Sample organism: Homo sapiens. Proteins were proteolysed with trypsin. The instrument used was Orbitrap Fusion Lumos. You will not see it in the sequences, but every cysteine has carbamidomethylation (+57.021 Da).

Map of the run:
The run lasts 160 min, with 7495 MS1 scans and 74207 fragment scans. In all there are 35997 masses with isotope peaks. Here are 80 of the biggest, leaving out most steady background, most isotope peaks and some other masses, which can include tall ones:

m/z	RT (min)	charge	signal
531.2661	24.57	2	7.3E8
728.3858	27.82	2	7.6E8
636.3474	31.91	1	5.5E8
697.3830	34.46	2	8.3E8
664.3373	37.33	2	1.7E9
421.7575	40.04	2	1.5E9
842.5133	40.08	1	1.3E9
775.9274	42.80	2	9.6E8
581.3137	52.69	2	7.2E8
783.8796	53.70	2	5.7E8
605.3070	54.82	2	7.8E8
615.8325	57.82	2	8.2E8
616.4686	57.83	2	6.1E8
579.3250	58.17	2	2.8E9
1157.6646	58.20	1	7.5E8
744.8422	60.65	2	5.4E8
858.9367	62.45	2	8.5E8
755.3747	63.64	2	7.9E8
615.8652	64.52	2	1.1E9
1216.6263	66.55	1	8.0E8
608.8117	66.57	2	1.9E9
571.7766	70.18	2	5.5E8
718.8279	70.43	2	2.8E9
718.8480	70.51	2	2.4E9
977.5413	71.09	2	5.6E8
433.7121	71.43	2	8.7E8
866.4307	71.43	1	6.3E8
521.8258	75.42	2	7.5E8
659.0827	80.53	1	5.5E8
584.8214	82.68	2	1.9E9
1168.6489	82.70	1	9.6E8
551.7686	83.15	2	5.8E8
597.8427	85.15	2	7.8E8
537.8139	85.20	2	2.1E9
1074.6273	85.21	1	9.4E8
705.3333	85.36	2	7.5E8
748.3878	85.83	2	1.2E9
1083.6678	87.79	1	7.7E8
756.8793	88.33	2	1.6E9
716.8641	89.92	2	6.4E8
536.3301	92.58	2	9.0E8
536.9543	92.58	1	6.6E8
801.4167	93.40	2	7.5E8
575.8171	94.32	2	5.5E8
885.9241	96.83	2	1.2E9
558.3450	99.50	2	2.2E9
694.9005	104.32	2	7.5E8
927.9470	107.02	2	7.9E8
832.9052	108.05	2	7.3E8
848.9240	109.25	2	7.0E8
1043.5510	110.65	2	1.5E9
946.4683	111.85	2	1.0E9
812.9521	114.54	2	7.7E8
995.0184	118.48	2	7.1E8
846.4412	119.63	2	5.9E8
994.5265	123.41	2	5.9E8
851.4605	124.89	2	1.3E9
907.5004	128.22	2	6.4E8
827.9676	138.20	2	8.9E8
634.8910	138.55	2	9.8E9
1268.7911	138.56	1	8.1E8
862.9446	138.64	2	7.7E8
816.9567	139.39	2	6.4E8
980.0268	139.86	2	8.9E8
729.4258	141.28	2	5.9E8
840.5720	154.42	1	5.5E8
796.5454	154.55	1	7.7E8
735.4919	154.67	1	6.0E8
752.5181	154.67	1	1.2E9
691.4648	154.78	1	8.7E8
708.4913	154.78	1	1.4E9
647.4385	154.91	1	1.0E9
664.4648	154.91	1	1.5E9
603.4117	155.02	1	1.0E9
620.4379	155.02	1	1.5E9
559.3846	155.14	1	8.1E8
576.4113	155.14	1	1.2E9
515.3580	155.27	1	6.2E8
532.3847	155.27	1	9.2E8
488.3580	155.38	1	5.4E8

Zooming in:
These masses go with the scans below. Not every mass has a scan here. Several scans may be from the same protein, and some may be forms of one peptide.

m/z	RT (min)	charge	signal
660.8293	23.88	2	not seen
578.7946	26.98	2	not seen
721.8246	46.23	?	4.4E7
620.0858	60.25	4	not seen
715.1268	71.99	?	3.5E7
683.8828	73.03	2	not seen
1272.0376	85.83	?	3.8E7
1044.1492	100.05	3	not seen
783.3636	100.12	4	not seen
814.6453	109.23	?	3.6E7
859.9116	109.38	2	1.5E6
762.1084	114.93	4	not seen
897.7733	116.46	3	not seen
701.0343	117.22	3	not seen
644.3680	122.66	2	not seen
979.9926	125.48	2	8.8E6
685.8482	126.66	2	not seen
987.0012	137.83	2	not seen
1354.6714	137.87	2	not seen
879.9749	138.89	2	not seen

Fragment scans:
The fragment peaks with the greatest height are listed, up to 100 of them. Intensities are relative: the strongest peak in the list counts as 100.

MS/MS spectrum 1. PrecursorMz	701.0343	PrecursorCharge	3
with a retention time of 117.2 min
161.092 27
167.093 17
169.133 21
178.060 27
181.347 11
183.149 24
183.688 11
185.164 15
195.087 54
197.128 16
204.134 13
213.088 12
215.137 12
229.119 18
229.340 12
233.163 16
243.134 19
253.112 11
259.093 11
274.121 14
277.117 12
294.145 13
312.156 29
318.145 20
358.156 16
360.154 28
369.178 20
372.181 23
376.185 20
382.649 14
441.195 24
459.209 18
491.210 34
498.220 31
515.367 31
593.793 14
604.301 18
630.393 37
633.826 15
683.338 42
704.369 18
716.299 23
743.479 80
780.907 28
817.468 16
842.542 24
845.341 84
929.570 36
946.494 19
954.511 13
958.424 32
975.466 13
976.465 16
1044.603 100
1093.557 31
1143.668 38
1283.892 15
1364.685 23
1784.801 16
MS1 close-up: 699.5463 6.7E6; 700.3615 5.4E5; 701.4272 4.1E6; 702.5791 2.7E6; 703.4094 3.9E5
Annotation: 515.367 = y4, 630.393 = y5 +D, 743.479 = y6 +L, 842.542 = y7 +V, 929.570 = y8 +S, 1044.603 = y9 +D, 1143.668 = y10 +V, 195.087 = b2 +GH, 358.156 = b3 +Y, 716.299 = b7, 845.341 = b8 +E, 958.424 = b9 +L, 167.093 = a2, 215.137 = EL-CO internal, 229.119 = LD internal, 243.134 = EL internal
Best match: GHYTEGAELVDSVLDVVR[Methyl]K
Assignment confidence: strong, 85%
Competing matches: anything else (very weak, 15%)
Source protein: Tubulin beta-4B chain (TUBB4B, P68371) (or a close relative)

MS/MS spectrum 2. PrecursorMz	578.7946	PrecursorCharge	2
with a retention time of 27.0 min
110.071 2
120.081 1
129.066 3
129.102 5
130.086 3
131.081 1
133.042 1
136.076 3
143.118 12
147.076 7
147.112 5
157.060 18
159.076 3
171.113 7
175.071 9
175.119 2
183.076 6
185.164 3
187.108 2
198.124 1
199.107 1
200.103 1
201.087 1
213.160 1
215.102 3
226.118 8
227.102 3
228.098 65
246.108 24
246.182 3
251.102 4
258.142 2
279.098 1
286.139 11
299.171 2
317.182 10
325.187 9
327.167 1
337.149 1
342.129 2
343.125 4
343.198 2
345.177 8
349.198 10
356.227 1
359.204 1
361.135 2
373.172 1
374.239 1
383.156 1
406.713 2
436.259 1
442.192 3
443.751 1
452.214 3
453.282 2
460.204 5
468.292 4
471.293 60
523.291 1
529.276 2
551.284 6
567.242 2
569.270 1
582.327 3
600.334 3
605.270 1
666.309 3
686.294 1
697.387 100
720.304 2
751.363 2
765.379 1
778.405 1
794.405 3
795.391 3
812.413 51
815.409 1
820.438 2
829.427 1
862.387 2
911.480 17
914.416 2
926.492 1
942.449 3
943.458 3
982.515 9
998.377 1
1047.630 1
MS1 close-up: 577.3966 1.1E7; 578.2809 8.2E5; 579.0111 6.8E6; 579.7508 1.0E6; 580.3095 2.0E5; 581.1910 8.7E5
Annotation: 147.112 = y1 +K, 246.182 = y2 +V, 374.239 = y3 +Q, 471.293 = y4 +P, 600.334 = y5 +E, 697.387 = y6 +P, 349.198 = y6^2, 812.413 = y7 +D, 406.713 = y7^2, 911.480 = y8 +V, 982.515 = y9 +A, 175.071 = b2 +SS, 246.108 = b3 +A, 345.177 = b4 +V, 460.204 = b5 +D, 686.294 = b7 +PE, 129.102 = y1-H2O, 130.086 = y1-NH3, 356.227 = y3-H2O, 453.282 = y4-H2O, 582.327 = y5-H2O, 794.405 = y7-H2O, 795.391 = y7-NH3, 157.060 = b2-H2O, 228.098 = b3-H2O, 327.167 = b4-H2O, 442.192 = b5-H2O, 147.076 = a2, 317.182 = a4, 131.081 = SA-CO internal, 143.118 = AV-CO internal, 159.076 = SA internal, 171.113 = AV internal, 187.108 = VD-CO internal, 198.124 = PQ-CO internal, 199.107 = PE-CO internal, 215.102 = VD internal, 226.118 = PQ internal, 227.102 = PE internal, 258.142 = SAV internal, 286.139 = AVD internal, 325.187 = PQV internal, 342.129 = DPE internal, 373.172 = SAVD internal, 452.214 = PEPQ internal, 551.284 = PEPQV internal
Best match: SSAVDPEPQVK
Assignment confidence: very strong, 99%
Competing matches: none
Source protein: Heterochromatin protein 1-binding protein 3 (HP1BP3, Q5SSJ5)

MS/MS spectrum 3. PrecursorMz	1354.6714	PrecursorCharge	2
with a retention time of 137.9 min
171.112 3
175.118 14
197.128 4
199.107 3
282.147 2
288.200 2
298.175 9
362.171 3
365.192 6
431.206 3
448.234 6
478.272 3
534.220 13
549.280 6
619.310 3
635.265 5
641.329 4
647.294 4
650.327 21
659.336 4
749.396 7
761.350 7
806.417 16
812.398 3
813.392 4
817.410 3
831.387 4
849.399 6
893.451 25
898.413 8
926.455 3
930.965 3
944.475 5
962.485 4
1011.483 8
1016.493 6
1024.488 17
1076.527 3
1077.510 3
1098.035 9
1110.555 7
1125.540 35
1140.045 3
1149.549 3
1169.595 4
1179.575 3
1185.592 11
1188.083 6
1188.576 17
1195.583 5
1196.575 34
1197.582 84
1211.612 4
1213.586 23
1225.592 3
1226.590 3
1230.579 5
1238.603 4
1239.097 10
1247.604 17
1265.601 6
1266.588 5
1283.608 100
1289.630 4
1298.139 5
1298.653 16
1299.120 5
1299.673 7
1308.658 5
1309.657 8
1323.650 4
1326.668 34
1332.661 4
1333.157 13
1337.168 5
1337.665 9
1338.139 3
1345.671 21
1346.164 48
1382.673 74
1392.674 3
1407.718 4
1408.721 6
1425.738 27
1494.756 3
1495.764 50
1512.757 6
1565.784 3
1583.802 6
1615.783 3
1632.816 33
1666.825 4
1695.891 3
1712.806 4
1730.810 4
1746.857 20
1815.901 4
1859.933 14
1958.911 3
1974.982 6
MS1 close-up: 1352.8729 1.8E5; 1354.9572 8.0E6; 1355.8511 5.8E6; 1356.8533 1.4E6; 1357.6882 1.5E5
Annotation: 175.118 = y1 +R, 288.200 = y2 +L, 448.234 = y3 +C, 549.280 = y4 +T, 650.327 = y5 +T, 749.396 = y6 +V, 806.417 = y7 +G, 893.451 = y8 +S, 1024.488 = y9 +M, 1125.540 = y10 +T, 1196.575 = y11 +A, 1283.608 = y12 +S, 1382.673 = y13 +V, 1495.764 = y14 +L, 1632.816 = y15 +H, 1746.857 = y16 +N, 1859.933 = y17 +L, 1974.982 = y18 +D, 1016.493 = y19^2 +G, 1098.035 = y20^2 +Y, 1247.604 = y23^2 +TPT, 1298.139 = y24^2 +T, 849.399 = b8, 962.485 = b9 +L, 1076.527 = b10 +N, 1213.586 = b11 +H, 1326.668 = b12 +L, 1425.738 = b13 +V, 1512.757 = b14 +S, 1583.802 = b15 +A, 1815.901 = b17 +TM, 431.206 = y3-NH3, 1265.601 = y12-H2O, 1266.588 = y12-NH3, 1615.783 = y15-NH3, 1140.045 = y21-NH3^2, 1188.083 = y22-H2O^2, 1188.576 = y22-NH3^2, 1238.603 = y23-H2O^2, 1239.097 = y23-NH3^2, 1289.630 = y24-NH3^2, 197.128 = b2-H2O, 298.175 = b3-H2O, 659.336 = b6-H2O, 831.387 = b8-H2O, 944.475 = b9-H2O, 1195.583 = b11-H2O, 1308.658 = b12-H2O, 1309.657 = b12-NH3, 1407.718 = b13-H2O, 1408.721 = b13-NH3, 1494.756 = b14-H2O, 1565.784 = b15-H2O, 1666.825 = b16-H2O, 1185.592 = a11, 1345.671 = p-H2O^2, 1346.164 = p-NH3^2, 171.112 = TP-CO internal, 199.107 = TP internal, 362.171 = PTY internal, 365.192 = LNH internal, 534.220 = PTYGD internal
Best match: LTTPTYGDLNHLVSATMSGVTTCLR
Assignment confidence: very strong, 99%
Competing matches: none
Source protein: Tubulin beta-4B chain (TUBB4B, P68371) (or a close relative)

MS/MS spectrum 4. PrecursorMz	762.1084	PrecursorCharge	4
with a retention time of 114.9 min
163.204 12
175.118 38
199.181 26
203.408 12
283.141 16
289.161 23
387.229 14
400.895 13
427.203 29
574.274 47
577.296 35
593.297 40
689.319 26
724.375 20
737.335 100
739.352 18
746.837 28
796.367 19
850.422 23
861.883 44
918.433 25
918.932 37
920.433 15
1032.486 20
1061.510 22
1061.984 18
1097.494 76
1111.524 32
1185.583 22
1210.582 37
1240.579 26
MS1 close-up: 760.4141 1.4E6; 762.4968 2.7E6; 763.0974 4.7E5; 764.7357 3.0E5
Annotation: 175.118 = y1 +R, 427.203 = y3 +HD, 574.274 = y4 +F, 737.335 = y5 +Y, 850.422 = y6 +I, 1111.524 = y8 +NF, 1240.579 = y9 +E, 689.319 = y10^2 +H, 746.837 = y11^2 +D, 796.367 = y12^2 +V, 861.883 = y13^2 +M, 918.433 = y14^2 +L, 1032.486 = y16^2 +DL, 577.296 = b5, 724.375 = b6 +F, 1097.494 = b10, 1210.582 = b11 +L, 283.141 = b3-H2O, 918.932 = y14^2 iso1
Best match: KGDLYFNSGDLLMVDHENFIYFHDR
Assignment confidence: very strong, 99%
Competing matches: none
Source protein: Long-chain fatty acid transport protein 2 (SLC27A2, O14975)

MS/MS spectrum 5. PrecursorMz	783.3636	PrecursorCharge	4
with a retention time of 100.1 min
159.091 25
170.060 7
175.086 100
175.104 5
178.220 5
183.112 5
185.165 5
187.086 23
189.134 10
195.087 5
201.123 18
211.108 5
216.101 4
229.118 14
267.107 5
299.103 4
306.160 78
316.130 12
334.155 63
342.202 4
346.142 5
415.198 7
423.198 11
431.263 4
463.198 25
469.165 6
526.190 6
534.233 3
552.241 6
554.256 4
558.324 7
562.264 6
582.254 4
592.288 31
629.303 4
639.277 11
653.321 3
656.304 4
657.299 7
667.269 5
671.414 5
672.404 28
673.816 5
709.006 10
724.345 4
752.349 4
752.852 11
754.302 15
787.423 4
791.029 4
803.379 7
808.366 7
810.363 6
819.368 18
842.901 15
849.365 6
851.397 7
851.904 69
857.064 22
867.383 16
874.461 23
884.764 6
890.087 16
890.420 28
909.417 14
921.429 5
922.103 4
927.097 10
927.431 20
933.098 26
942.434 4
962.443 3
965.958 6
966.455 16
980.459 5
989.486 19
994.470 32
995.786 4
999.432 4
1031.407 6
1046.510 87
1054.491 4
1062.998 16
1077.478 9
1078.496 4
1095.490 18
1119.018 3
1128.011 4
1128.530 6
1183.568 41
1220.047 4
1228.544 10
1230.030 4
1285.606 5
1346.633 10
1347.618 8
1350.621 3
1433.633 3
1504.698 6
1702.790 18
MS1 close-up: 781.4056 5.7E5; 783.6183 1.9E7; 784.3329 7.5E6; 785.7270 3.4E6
Annotation: 189.134 = y1 +R[Methyl], 431.263 = y3 +LE, 672.404 = y5 +LQ, 787.423 = y6 +D, 874.461 = y7 +S, 989.486 = y8 +D, 1046.510 = y9 +G, 1183.568 = y10 +H, 592.288 = y10^2, 1346.633 = y11 +Y, 673.816 = y11^2, 724.345 = y12^2 +T, 1504.698 = y13 +G, 752.852 = y13^2, 803.379 = y14^2 +T, 1702.790 = y15 +P, 851.904 = y15^2, 909.417 = y16^2 +D, 965.958 = y17^2 +I, 994.470 = y18^2 +G, 1062.998 = y19^2 +H, 709.006 = y19^3, 1228.544 = y22^2 +SDE, 819.368 = y22^3, 857.064 = y23^3 +I, 890.087 = y24^3 +V, 933.098 = y25^3 +E, 334.155 = b2 +FW, 463.198 = b3 +E, 562.264 = b4 +V, 1230.030 = b22^2, 842.901 = y15-H2O^2, 1054.491 = y19-NH3^2, 1119.018 = y20-NH3^2, 1220.047 = y22-NH3^2, 306.160 = a2, 183.112 = IS-H2O internal, 195.087 = HG internal, 201.123 = IS internal, 211.108 = EV-H2O internal, 229.118 = EV internal, 267.107 = EH internal, 316.130 = WE internal, 342.202 = EVI internal, 415.198 = WEV internal, 423.198 = HGID internal, 469.165 = SDEH internal, 657.299 = PTGTYH internal, 159.091 = imm. W, 890.420 = y24^3 iso1
Best match: FWEVISDEHGIDPTGTYHGDSDLQLER[Methyl]
Assignment confidence: moderate, 80%
Competing matches: FWEVISDEHGIDPTGTYHGDSDLQLE[Methyl]R (very weak, 10%)
The peaks do not settle the modification site.
Source protein: Tubulin beta-4B chain (TUBB4B, P68371) (or a close relative)

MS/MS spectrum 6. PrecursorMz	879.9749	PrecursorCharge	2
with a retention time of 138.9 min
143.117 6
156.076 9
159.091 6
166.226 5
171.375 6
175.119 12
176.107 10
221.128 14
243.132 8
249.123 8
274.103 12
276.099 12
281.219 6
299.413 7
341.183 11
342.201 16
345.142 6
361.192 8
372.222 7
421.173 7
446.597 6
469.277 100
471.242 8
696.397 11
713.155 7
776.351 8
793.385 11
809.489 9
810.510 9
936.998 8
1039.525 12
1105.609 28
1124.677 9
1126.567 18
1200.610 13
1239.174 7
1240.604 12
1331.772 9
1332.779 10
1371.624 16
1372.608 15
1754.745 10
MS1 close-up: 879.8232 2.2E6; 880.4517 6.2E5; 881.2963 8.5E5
Annotation: 372.222 = y3 +PQK, 469.277 = y4 +P, 696.397 = y6 +NI, 809.489 = y7 +L, 249.123 = b2 +FT, 421.173 = b4 +GD, 221.128 = a2, 274.103 = TGD internal
Best match: FTGDTLAMLLNIPPQK
Assignment confidence: strong, 90%
Competing matches: none
Source protein: Liprin-beta-2 (PPFIBP2, Q8ND30)

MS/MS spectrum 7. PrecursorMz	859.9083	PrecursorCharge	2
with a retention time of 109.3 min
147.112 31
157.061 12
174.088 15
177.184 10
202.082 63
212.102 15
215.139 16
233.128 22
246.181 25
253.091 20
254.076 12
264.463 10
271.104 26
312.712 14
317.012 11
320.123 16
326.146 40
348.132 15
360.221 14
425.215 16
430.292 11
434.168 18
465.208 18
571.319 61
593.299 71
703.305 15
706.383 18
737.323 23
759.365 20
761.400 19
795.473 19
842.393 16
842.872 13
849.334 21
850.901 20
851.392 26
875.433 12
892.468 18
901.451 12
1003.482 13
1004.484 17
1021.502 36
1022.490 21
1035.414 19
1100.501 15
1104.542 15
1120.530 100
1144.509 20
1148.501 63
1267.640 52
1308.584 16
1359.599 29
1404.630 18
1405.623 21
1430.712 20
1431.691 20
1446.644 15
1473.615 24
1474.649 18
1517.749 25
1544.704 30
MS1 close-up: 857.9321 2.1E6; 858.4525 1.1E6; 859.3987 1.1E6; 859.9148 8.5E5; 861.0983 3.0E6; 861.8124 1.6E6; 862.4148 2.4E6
Annotation: 147.112 = y1 +K, 246.181 = y2 +V, 360.221 = y3 +N, 571.319 = y5 +PN, 1021.502 = y8 +E[Cation:Na]WI, 1267.640 = y10 +FV, 1430.712 = y11 +Y, 1517.749 = y12 +S, 759.365 = y12^2, 202.082 = b2 +NS, 849.334 = b7, 1035.414 = b8 +W, 1148.501 = b9 +I, 1359.599 = b11 +PN, 1473.615 = b12 +N, 1003.482 = y8-H2O, 1004.484 = y8-NH3, 271.104 = b3-H2O, 434.168 = b4-H2O, 174.088 = a2, 850.901 = p-H2O^2, 851.392 = p-NH3^2, 212.102 = PN internal, 326.146 = PNN internal, 425.215 = PNNV internal
Best match: NSSYFVEWIPNNVK and a sodium ion in place of a proton (+21.982 Da), position not fixed by the fragments
Assignment confidence: strong, 90%
Competing matches: none
Source protein: Tubulin beta-4B chain (TUBB4B, P68371) (or a close relative)

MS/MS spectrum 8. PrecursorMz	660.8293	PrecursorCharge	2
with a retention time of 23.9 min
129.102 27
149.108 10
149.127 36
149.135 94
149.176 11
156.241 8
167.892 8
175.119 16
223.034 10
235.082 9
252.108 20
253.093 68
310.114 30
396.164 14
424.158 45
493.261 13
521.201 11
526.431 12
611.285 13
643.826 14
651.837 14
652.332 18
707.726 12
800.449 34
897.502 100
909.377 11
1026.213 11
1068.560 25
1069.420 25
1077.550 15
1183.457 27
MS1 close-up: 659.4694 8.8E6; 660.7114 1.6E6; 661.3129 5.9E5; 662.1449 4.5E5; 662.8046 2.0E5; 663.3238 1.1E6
Annotation: 493.261 = y5, 800.449 = y8 +PPL, 897.502 = y9 +P, 1068.560 = y11 +GN, 253.093 = b2 +DH, 310.114 = b3 +G, 424.158 = b4 +N, 129.102 = y1-H2O, 235.082 = b2-H2O, 396.164 = a4
Best match: DHGNPPPLTGTSK
Assignment confidence: strong, 90%
Competing matches: none
Source protein: Kremen protein 1 (KREMEN1, Q96MU8)

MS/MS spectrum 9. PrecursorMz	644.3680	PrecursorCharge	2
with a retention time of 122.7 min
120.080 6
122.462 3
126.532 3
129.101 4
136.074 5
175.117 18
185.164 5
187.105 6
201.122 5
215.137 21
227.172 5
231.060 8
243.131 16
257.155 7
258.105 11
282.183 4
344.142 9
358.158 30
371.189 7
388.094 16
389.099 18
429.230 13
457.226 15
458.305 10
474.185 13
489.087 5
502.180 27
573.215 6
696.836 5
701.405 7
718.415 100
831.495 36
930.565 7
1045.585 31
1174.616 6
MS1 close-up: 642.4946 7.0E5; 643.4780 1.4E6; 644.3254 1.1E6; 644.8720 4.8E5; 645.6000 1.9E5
Annotation: none
Best match: no confident match

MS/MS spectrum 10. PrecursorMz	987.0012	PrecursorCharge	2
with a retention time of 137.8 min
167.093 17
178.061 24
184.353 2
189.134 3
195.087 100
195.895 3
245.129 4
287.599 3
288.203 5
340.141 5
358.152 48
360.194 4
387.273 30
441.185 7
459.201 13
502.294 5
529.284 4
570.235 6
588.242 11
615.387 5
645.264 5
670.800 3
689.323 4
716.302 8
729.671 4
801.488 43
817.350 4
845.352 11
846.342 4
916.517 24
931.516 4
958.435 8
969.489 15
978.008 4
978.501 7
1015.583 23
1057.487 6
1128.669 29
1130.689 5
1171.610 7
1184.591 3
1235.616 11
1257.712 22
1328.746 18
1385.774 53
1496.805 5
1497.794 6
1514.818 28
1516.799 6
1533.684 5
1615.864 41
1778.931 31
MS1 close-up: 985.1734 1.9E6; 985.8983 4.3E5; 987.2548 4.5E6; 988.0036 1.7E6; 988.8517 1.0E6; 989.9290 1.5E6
Compared with scan 1, this peptide measures about 128.09 Da lighter. Shared peaks include that scan's b2, b3, b7, b8 and b9. Moved by the same mass: that scan's y4 to 387.273 (y3 here), y5 to 502.294 (y4 here), y6 to 615.387 (y5 here), y8 to 801.488 (y7 here), y9 to 916.517 (y8 here).
Annotation: 189.134 = y1 +R[Methyl], 288.203 = y2 +V, 387.273 = y3 +V, 502.294 = y4 +D, 615.387 = y5 +L, 801.488 = y7 +SV, 916.517 = y8 +D, 1015.583 = y9 +V, 1128.669 = y10 +L, 1257.712 = y11 +E, 1328.746 = y12 +A, 1385.774 = y13 +G, 1514.818 = y14 +E, 1615.864 = y15 +T, 1778.931 = y16 +Y, 195.087 = b2 +GH, 358.152 = b3 +Y, 459.201 = b4 +T, 588.242 = b5 +E, 645.264 = b6 +G, 716.302 = b7 +A, 845.352 = b8 +E, 958.435 = b9 +L, 1057.487 = b10 +V, 1496.805 = y14-H2O, 1497.794 = y14-NH3, 340.141 = b3-H2O, 441.185 = b4-H2O, 570.235 = b5-H2O, 670.800 = b13-H2O^2, 167.093 = a2, 817.350 = a8, 978.008 = p-H2O^2, 978.501 = p-NH3^2
Best match: GHYTEGAELVDSVLDVVR[Methyl]
Assignment confidence: strong, 90%
Competing matches: none
Source protein: Tubulin beta-4B chain (TUBB4B, P68371) (or a close relative)

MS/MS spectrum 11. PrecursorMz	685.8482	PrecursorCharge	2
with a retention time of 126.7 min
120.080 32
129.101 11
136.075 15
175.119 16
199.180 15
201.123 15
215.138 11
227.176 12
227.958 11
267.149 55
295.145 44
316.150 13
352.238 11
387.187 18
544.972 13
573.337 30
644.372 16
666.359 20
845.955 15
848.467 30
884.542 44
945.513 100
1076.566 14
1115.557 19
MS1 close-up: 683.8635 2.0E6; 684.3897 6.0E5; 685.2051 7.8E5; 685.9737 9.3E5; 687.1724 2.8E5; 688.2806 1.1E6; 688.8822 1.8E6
Annotation: 175.119 = y1 +R, 573.337 = y5, 644.372 = y6 +A, 848.467 = y8 +GF, 945.513 = y9 +P, 1076.566 = y10 +M, 295.145 = b2 +FF, 267.149 = a2, 215.138 = LT internal, 120.080 = imm. F
Best match: FFMPGFAPLTSR
Assignment confidence: very strong, 99%
Competing matches: none
Source protein: Tubulin beta-4B chain (TUBB4B, P68371) (or a close relative)

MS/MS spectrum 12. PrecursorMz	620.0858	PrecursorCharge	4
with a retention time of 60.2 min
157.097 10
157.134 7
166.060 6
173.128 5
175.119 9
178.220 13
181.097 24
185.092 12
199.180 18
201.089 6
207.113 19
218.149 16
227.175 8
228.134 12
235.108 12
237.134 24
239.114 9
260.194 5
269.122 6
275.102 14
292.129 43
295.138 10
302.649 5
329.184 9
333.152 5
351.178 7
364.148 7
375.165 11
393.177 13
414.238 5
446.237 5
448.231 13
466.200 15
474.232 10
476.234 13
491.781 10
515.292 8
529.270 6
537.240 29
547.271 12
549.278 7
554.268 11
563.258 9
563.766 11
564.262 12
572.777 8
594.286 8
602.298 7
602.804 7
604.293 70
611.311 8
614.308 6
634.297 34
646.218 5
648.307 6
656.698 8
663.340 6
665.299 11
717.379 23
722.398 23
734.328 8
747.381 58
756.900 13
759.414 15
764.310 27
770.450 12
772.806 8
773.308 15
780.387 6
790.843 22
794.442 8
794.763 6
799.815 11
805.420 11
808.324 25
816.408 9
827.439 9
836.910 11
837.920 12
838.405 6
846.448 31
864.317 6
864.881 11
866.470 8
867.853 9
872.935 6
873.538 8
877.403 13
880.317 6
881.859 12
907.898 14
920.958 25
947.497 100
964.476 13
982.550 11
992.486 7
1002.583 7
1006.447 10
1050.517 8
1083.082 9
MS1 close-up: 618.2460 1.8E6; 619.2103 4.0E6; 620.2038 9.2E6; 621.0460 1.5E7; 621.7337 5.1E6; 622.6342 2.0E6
Annotation: 260.194 = y2 +LK, 873.538 = y8, 1002.583 = y9 +E, 759.414 = y13^2, 1083.082 = y19^2, 722.398 = y19^3, 185.092 = b2 +PS, 648.307 = b6, 747.381 = b7 +V, 549.278 = b10^2 +NVH, 295.138 = b3-H2O, 393.177 = b4-NH3, 872.935 = b16-H2O^2, 157.097 = a2
Best match: PSQPTHVNVHIHQESALTQLLK
Assignment confidence: weak, 55%
Competing matches: anything else (weak, 45%)
Source protein: Transmembrane protein 176B (TMEM176B, Q3YBM2), if the peptide is right

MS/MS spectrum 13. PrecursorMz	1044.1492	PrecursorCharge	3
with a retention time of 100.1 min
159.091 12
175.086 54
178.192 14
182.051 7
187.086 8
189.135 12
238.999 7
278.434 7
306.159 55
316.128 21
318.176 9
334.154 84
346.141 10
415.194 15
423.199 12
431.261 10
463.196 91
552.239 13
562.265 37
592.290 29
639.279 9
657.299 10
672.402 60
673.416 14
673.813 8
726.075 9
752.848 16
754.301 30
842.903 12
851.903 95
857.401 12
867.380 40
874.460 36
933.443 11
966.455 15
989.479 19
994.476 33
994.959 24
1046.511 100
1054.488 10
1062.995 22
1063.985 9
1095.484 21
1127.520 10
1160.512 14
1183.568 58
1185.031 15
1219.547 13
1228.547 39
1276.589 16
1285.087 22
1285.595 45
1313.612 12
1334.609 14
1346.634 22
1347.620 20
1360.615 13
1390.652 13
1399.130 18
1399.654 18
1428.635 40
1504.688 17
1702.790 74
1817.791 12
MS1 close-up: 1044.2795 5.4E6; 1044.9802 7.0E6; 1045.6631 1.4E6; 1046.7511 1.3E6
Annotation: 189.135 = y1 +R[Methyl], 318.176 = y2 +E, 431.261 = y3 +L, 672.402 = y5 +LQ, 874.460 = y7 +SD, 989.479 = y8 +D, 1046.511 = y9 +G, 1183.568 = y10 +H, 592.290 = y10^2, 1346.634 = y11 +Y, 673.813 = y11^2, 1504.688 = y13 +GT, 752.848 = y13^2, 1702.790 = y15 +PT, 851.903 = y15^2, 994.476 = y18^2 +GID, 1062.995 = y19^2 +H, 1127.520 = y20^2 +E, 1185.031 = y21^2 +D, 1228.547 = y22^2 +S, 1285.087 = y23^2 +I, 1334.609 = y24^2 +V, 1399.130 = y25^2 +E, 334.154 = b2 +FW, 463.196 = b3 +E, 562.265 = b4 +V, 1313.612 = b11, 1428.635 = b12 +D, 842.903 = y15-H2O^2, 1054.488 = y19-NH3^2, 1219.547 = y22-H2O^2, 1276.589 = y23-NH3^2, 306.159 = a2, 316.128 = WE internal, 415.194 = WEV internal, 423.199 = HGID internal, 657.299 = PTGTYH internal, 159.091 = imm. W, 1285.595 = y23^2 iso1
Best match: FWEVISDEHGIDPTGTYHGDSDLQLER[Methyl]
Assignment confidence: moderate, 80%
Competing matches: FWEVISDEHGIDPTGTYHGDSDLQLE[Methyl]R (very weak, 10%)
The peaks do not settle the modification site.
Source protein: Tubulin beta-4B chain (TUBB4B, P68371) (or a close relative)

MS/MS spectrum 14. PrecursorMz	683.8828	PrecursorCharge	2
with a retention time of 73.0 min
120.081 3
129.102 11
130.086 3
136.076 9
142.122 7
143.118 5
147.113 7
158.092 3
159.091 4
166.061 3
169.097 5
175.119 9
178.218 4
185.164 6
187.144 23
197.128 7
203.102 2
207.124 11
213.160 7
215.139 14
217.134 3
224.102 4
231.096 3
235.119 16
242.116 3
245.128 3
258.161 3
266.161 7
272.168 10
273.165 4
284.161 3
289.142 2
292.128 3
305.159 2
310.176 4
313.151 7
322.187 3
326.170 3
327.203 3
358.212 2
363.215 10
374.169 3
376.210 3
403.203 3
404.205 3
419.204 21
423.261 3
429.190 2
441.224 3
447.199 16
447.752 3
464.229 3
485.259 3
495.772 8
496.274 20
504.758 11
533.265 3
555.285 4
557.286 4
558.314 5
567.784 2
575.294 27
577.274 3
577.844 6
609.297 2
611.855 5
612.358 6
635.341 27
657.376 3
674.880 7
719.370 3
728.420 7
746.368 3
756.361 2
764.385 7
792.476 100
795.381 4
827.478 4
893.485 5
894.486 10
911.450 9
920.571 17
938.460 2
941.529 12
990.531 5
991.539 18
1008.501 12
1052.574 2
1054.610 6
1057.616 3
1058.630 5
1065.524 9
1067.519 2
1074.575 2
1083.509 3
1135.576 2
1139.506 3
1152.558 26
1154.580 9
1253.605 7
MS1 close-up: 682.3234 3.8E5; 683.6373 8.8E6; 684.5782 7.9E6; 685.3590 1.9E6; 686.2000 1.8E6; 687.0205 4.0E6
Annotation: 175.119 = y1 +R, 322.187 = y2 +F, 558.314 = y4 +HV, 657.376 = y5 +V, 728.420 = y6 +A, 827.478 = y7 +V, 941.529 = y8 +N, 1054.610 = y9 +I, 611.855 = y11^2 +PA, 242.116 = b3 +GSP, 313.151 = b4 +A, 158.092 = y1-NH3, 305.159 = y2-NH3, 224.102 = b3-H2O, 674.880 = p-H2O^2, 120.081 = imm. F, 612.358 = y11^2 iso1
Best match: GSPAINVAVHVFR
Assignment confidence: strong, 90%
Competing matches: none
Source protein: Transthyretin (TTR, P02766)

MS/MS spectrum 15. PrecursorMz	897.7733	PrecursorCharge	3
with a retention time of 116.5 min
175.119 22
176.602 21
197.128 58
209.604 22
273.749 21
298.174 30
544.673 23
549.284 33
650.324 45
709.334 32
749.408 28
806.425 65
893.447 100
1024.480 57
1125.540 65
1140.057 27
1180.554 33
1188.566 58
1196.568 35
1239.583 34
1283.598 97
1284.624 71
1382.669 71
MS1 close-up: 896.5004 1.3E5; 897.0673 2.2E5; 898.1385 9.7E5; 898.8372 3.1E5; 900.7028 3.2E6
Relative to scan 3, this peptide measures about 17.03 Da lighter. Shared peaks include that scan's y5, y6, y7, y8, y9, y10, y12 and y13. Shifted by that mass: scan 3's b11 to 1196.568.
Annotation: 175.119 = y1 +R, 549.284 = y4 +TCL, 650.324 = y5 +T, 749.408 = y6 +V, 806.425 = y7 +G, 893.447 = y8 +S, 1024.480 = y9 +M, 1125.540 = y10 +T, 1283.598 = y12 +SA, 1382.669 = y13 +V, 1140.057 = y21^2, 1188.566 = y22^2 +P, 1196.568 = b11, 197.128 = b2-H2O, 298.174 = b3-H2O
Best match: LTTPTYGDLN[Ammonia-loss]HLVSATMSGVTTCLR
Assignment confidence: moderate, 65%
Competing matches: anything else (very weak, 35%)
Source protein: Tubulin beta-4B chain (TUBB4B, P68371) (or a close relative), if the peptide is right

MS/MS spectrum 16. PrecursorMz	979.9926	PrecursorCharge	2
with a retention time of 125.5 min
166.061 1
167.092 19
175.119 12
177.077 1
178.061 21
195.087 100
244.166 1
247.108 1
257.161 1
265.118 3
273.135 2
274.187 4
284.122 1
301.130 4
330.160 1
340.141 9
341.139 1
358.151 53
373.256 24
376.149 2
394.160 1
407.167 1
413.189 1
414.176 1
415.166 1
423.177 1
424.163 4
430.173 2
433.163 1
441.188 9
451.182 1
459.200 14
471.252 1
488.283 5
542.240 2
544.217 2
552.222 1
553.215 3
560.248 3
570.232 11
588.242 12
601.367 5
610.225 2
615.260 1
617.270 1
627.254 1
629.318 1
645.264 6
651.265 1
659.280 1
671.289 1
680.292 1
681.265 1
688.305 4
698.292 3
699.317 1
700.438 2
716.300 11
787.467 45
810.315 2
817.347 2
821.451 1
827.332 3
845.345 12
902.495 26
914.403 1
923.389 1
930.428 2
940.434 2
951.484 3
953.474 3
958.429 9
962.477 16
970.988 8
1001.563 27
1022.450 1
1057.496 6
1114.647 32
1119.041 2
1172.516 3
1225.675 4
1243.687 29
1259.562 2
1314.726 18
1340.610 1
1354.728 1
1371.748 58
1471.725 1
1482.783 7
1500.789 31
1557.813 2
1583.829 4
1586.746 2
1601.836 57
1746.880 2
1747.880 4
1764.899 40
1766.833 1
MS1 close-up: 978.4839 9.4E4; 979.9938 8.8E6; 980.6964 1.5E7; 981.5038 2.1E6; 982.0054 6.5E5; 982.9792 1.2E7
Against scan 10, this peptide measures about 14.02 Da lighter. Shared peaks include that scan's b3, b4, b5, b6, b7, b8, b9 and b10. Shifted by that mass: scan 10's y1 to 175.119, y2 to 274.187, y3 to 373.256, y4 to 488.283, y5 to 601.367.
Annotation: 175.119 = y1 +R, 274.187 = y2 +V, 373.256 = y3 +V, 488.283 = y4 +D, 601.367 = y5 +L, 700.438 = y6 +V, 787.467 = y7 +S, 902.495 = y8 +D, 1001.563 = y9 +V, 1114.647 = y10 +L, 1243.687 = y11 +E, 1314.726 = y12 +A, 1371.748 = y13 +G, 1500.789 = y14 +E, 1601.836 = y15 +T, 1764.899 = y16 +Y, 951.484 = y17^2 +H, 195.087 = b2 +GH, 358.151 = b3 +Y, 459.200 = b4 +T, 588.242 = b5 +E, 645.264 = b6 +G, 716.300 = b7 +A, 845.345 = b8 +E, 958.429 = b9 +L, 1057.496 = b10 +V, 1172.516 = b11 +D, 1259.562 = b12 +S, 1586.746 = b15 +VLD, 257.161 = y2-NH3, 471.252 = y4-NH3, 1225.675 = y11-H2O, 1354.728 = y13-NH3, 1482.783 = y14-H2O, 1583.829 = y15-H2O, 1746.880 = y16-H2O, 1747.880 = y16-NH3, 177.077 = b2-H2O, 340.141 = b3-H2O, 441.188 = b4-H2O, 570.232 = b5-H2O, 627.254 = b6-H2O, 698.292 = b7-H2O, 827.332 = b8-H2O, 1340.610 = b13-H2O, 167.092 = a2, 330.160 = a3, 560.248 = a5, 617.270 = a6, 688.305 = a7, 817.347 = a8, 930.428 = a9, 970.988 = p-H2O^2, 247.108 = YT-H2O internal, 265.118 = YT internal, 273.135 = HY-CO internal, 301.130 = HY internal, 376.149 = YTE-H2O internal, 394.160 = YTE internal, 451.182 = YTEG internal
Best match: GHYTEGAELVDSVLDVVR
Assignment confidence: very strong, 99%
Competing matches: none
Source protein: Tubulin beta-4B chain (TUBB4B, P68371) (or a close relative)

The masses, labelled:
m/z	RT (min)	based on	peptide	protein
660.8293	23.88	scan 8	DHGNPPPLTGTSK	KREMEN1
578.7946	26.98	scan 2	SSAVDPEPQVK	HP1BP3
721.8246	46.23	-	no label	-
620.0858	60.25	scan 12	PSQPTHVNVHIHQESALTQLLK (uncertain)	TMEM176B, if the peptide is right
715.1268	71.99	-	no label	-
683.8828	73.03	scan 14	GSPAINVAVHVFR	TTR
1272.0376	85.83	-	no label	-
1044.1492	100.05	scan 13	FWEVISDEHGIDPTGTYHGDSDLQLER[Methyl] (site uncertain)	TUBB4B (or a close relative)
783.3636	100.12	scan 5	FWEVISDEHGIDPTGTYHGDSDLQLER[Methyl] (site uncertain)	TUBB4B (or a close relative)
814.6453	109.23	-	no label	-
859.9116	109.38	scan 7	NSSYFVEWIPNNVK with a sodium ion in place of a proton (+21.982 Da); the site is not settled	TUBB4B (or a close relative)
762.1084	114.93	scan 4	KGDLYFNSGDLLMVDHENFIYFHDR	SLC27A2
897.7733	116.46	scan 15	LTTPTYGDLN[Ammonia-loss]HLVSATMSGVTTCLR (uncertain)	TUBB4B (or a close relative), if the peptide is right
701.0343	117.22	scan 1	GHYTEGAELVDSVLDVVR[Methyl]K	TUBB4B (or a close relative)
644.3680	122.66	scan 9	no label	-
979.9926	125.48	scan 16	GHYTEGAELVDSVLDVVR	TUBB4B (or a close relative)
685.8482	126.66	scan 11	FFMPGFAPLTSR	TUBB4B (or a close relative)
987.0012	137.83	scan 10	GHYTEGAELVDSVLDVVR[Methyl]	TUBB4B (or a close relative)
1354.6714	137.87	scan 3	LTTPTYGDLNHLVSATMSGVTTCLR	TUBB4B (or a close relative)
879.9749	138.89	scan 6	FTGDTLAMLLNIPPQK	PPFIBP2

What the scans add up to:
- Scans 1, 3, 5, 7, 10, 11, 13 and 16: 6 peptides of Tubulin beta-4B chain (TUBB4B, P68371). These scans cover residues 20-46, 104-122, 217-241, 265-276 and 337-350 of its 445 residues. Each could also come from a close relative. Scan 15 may belong here too.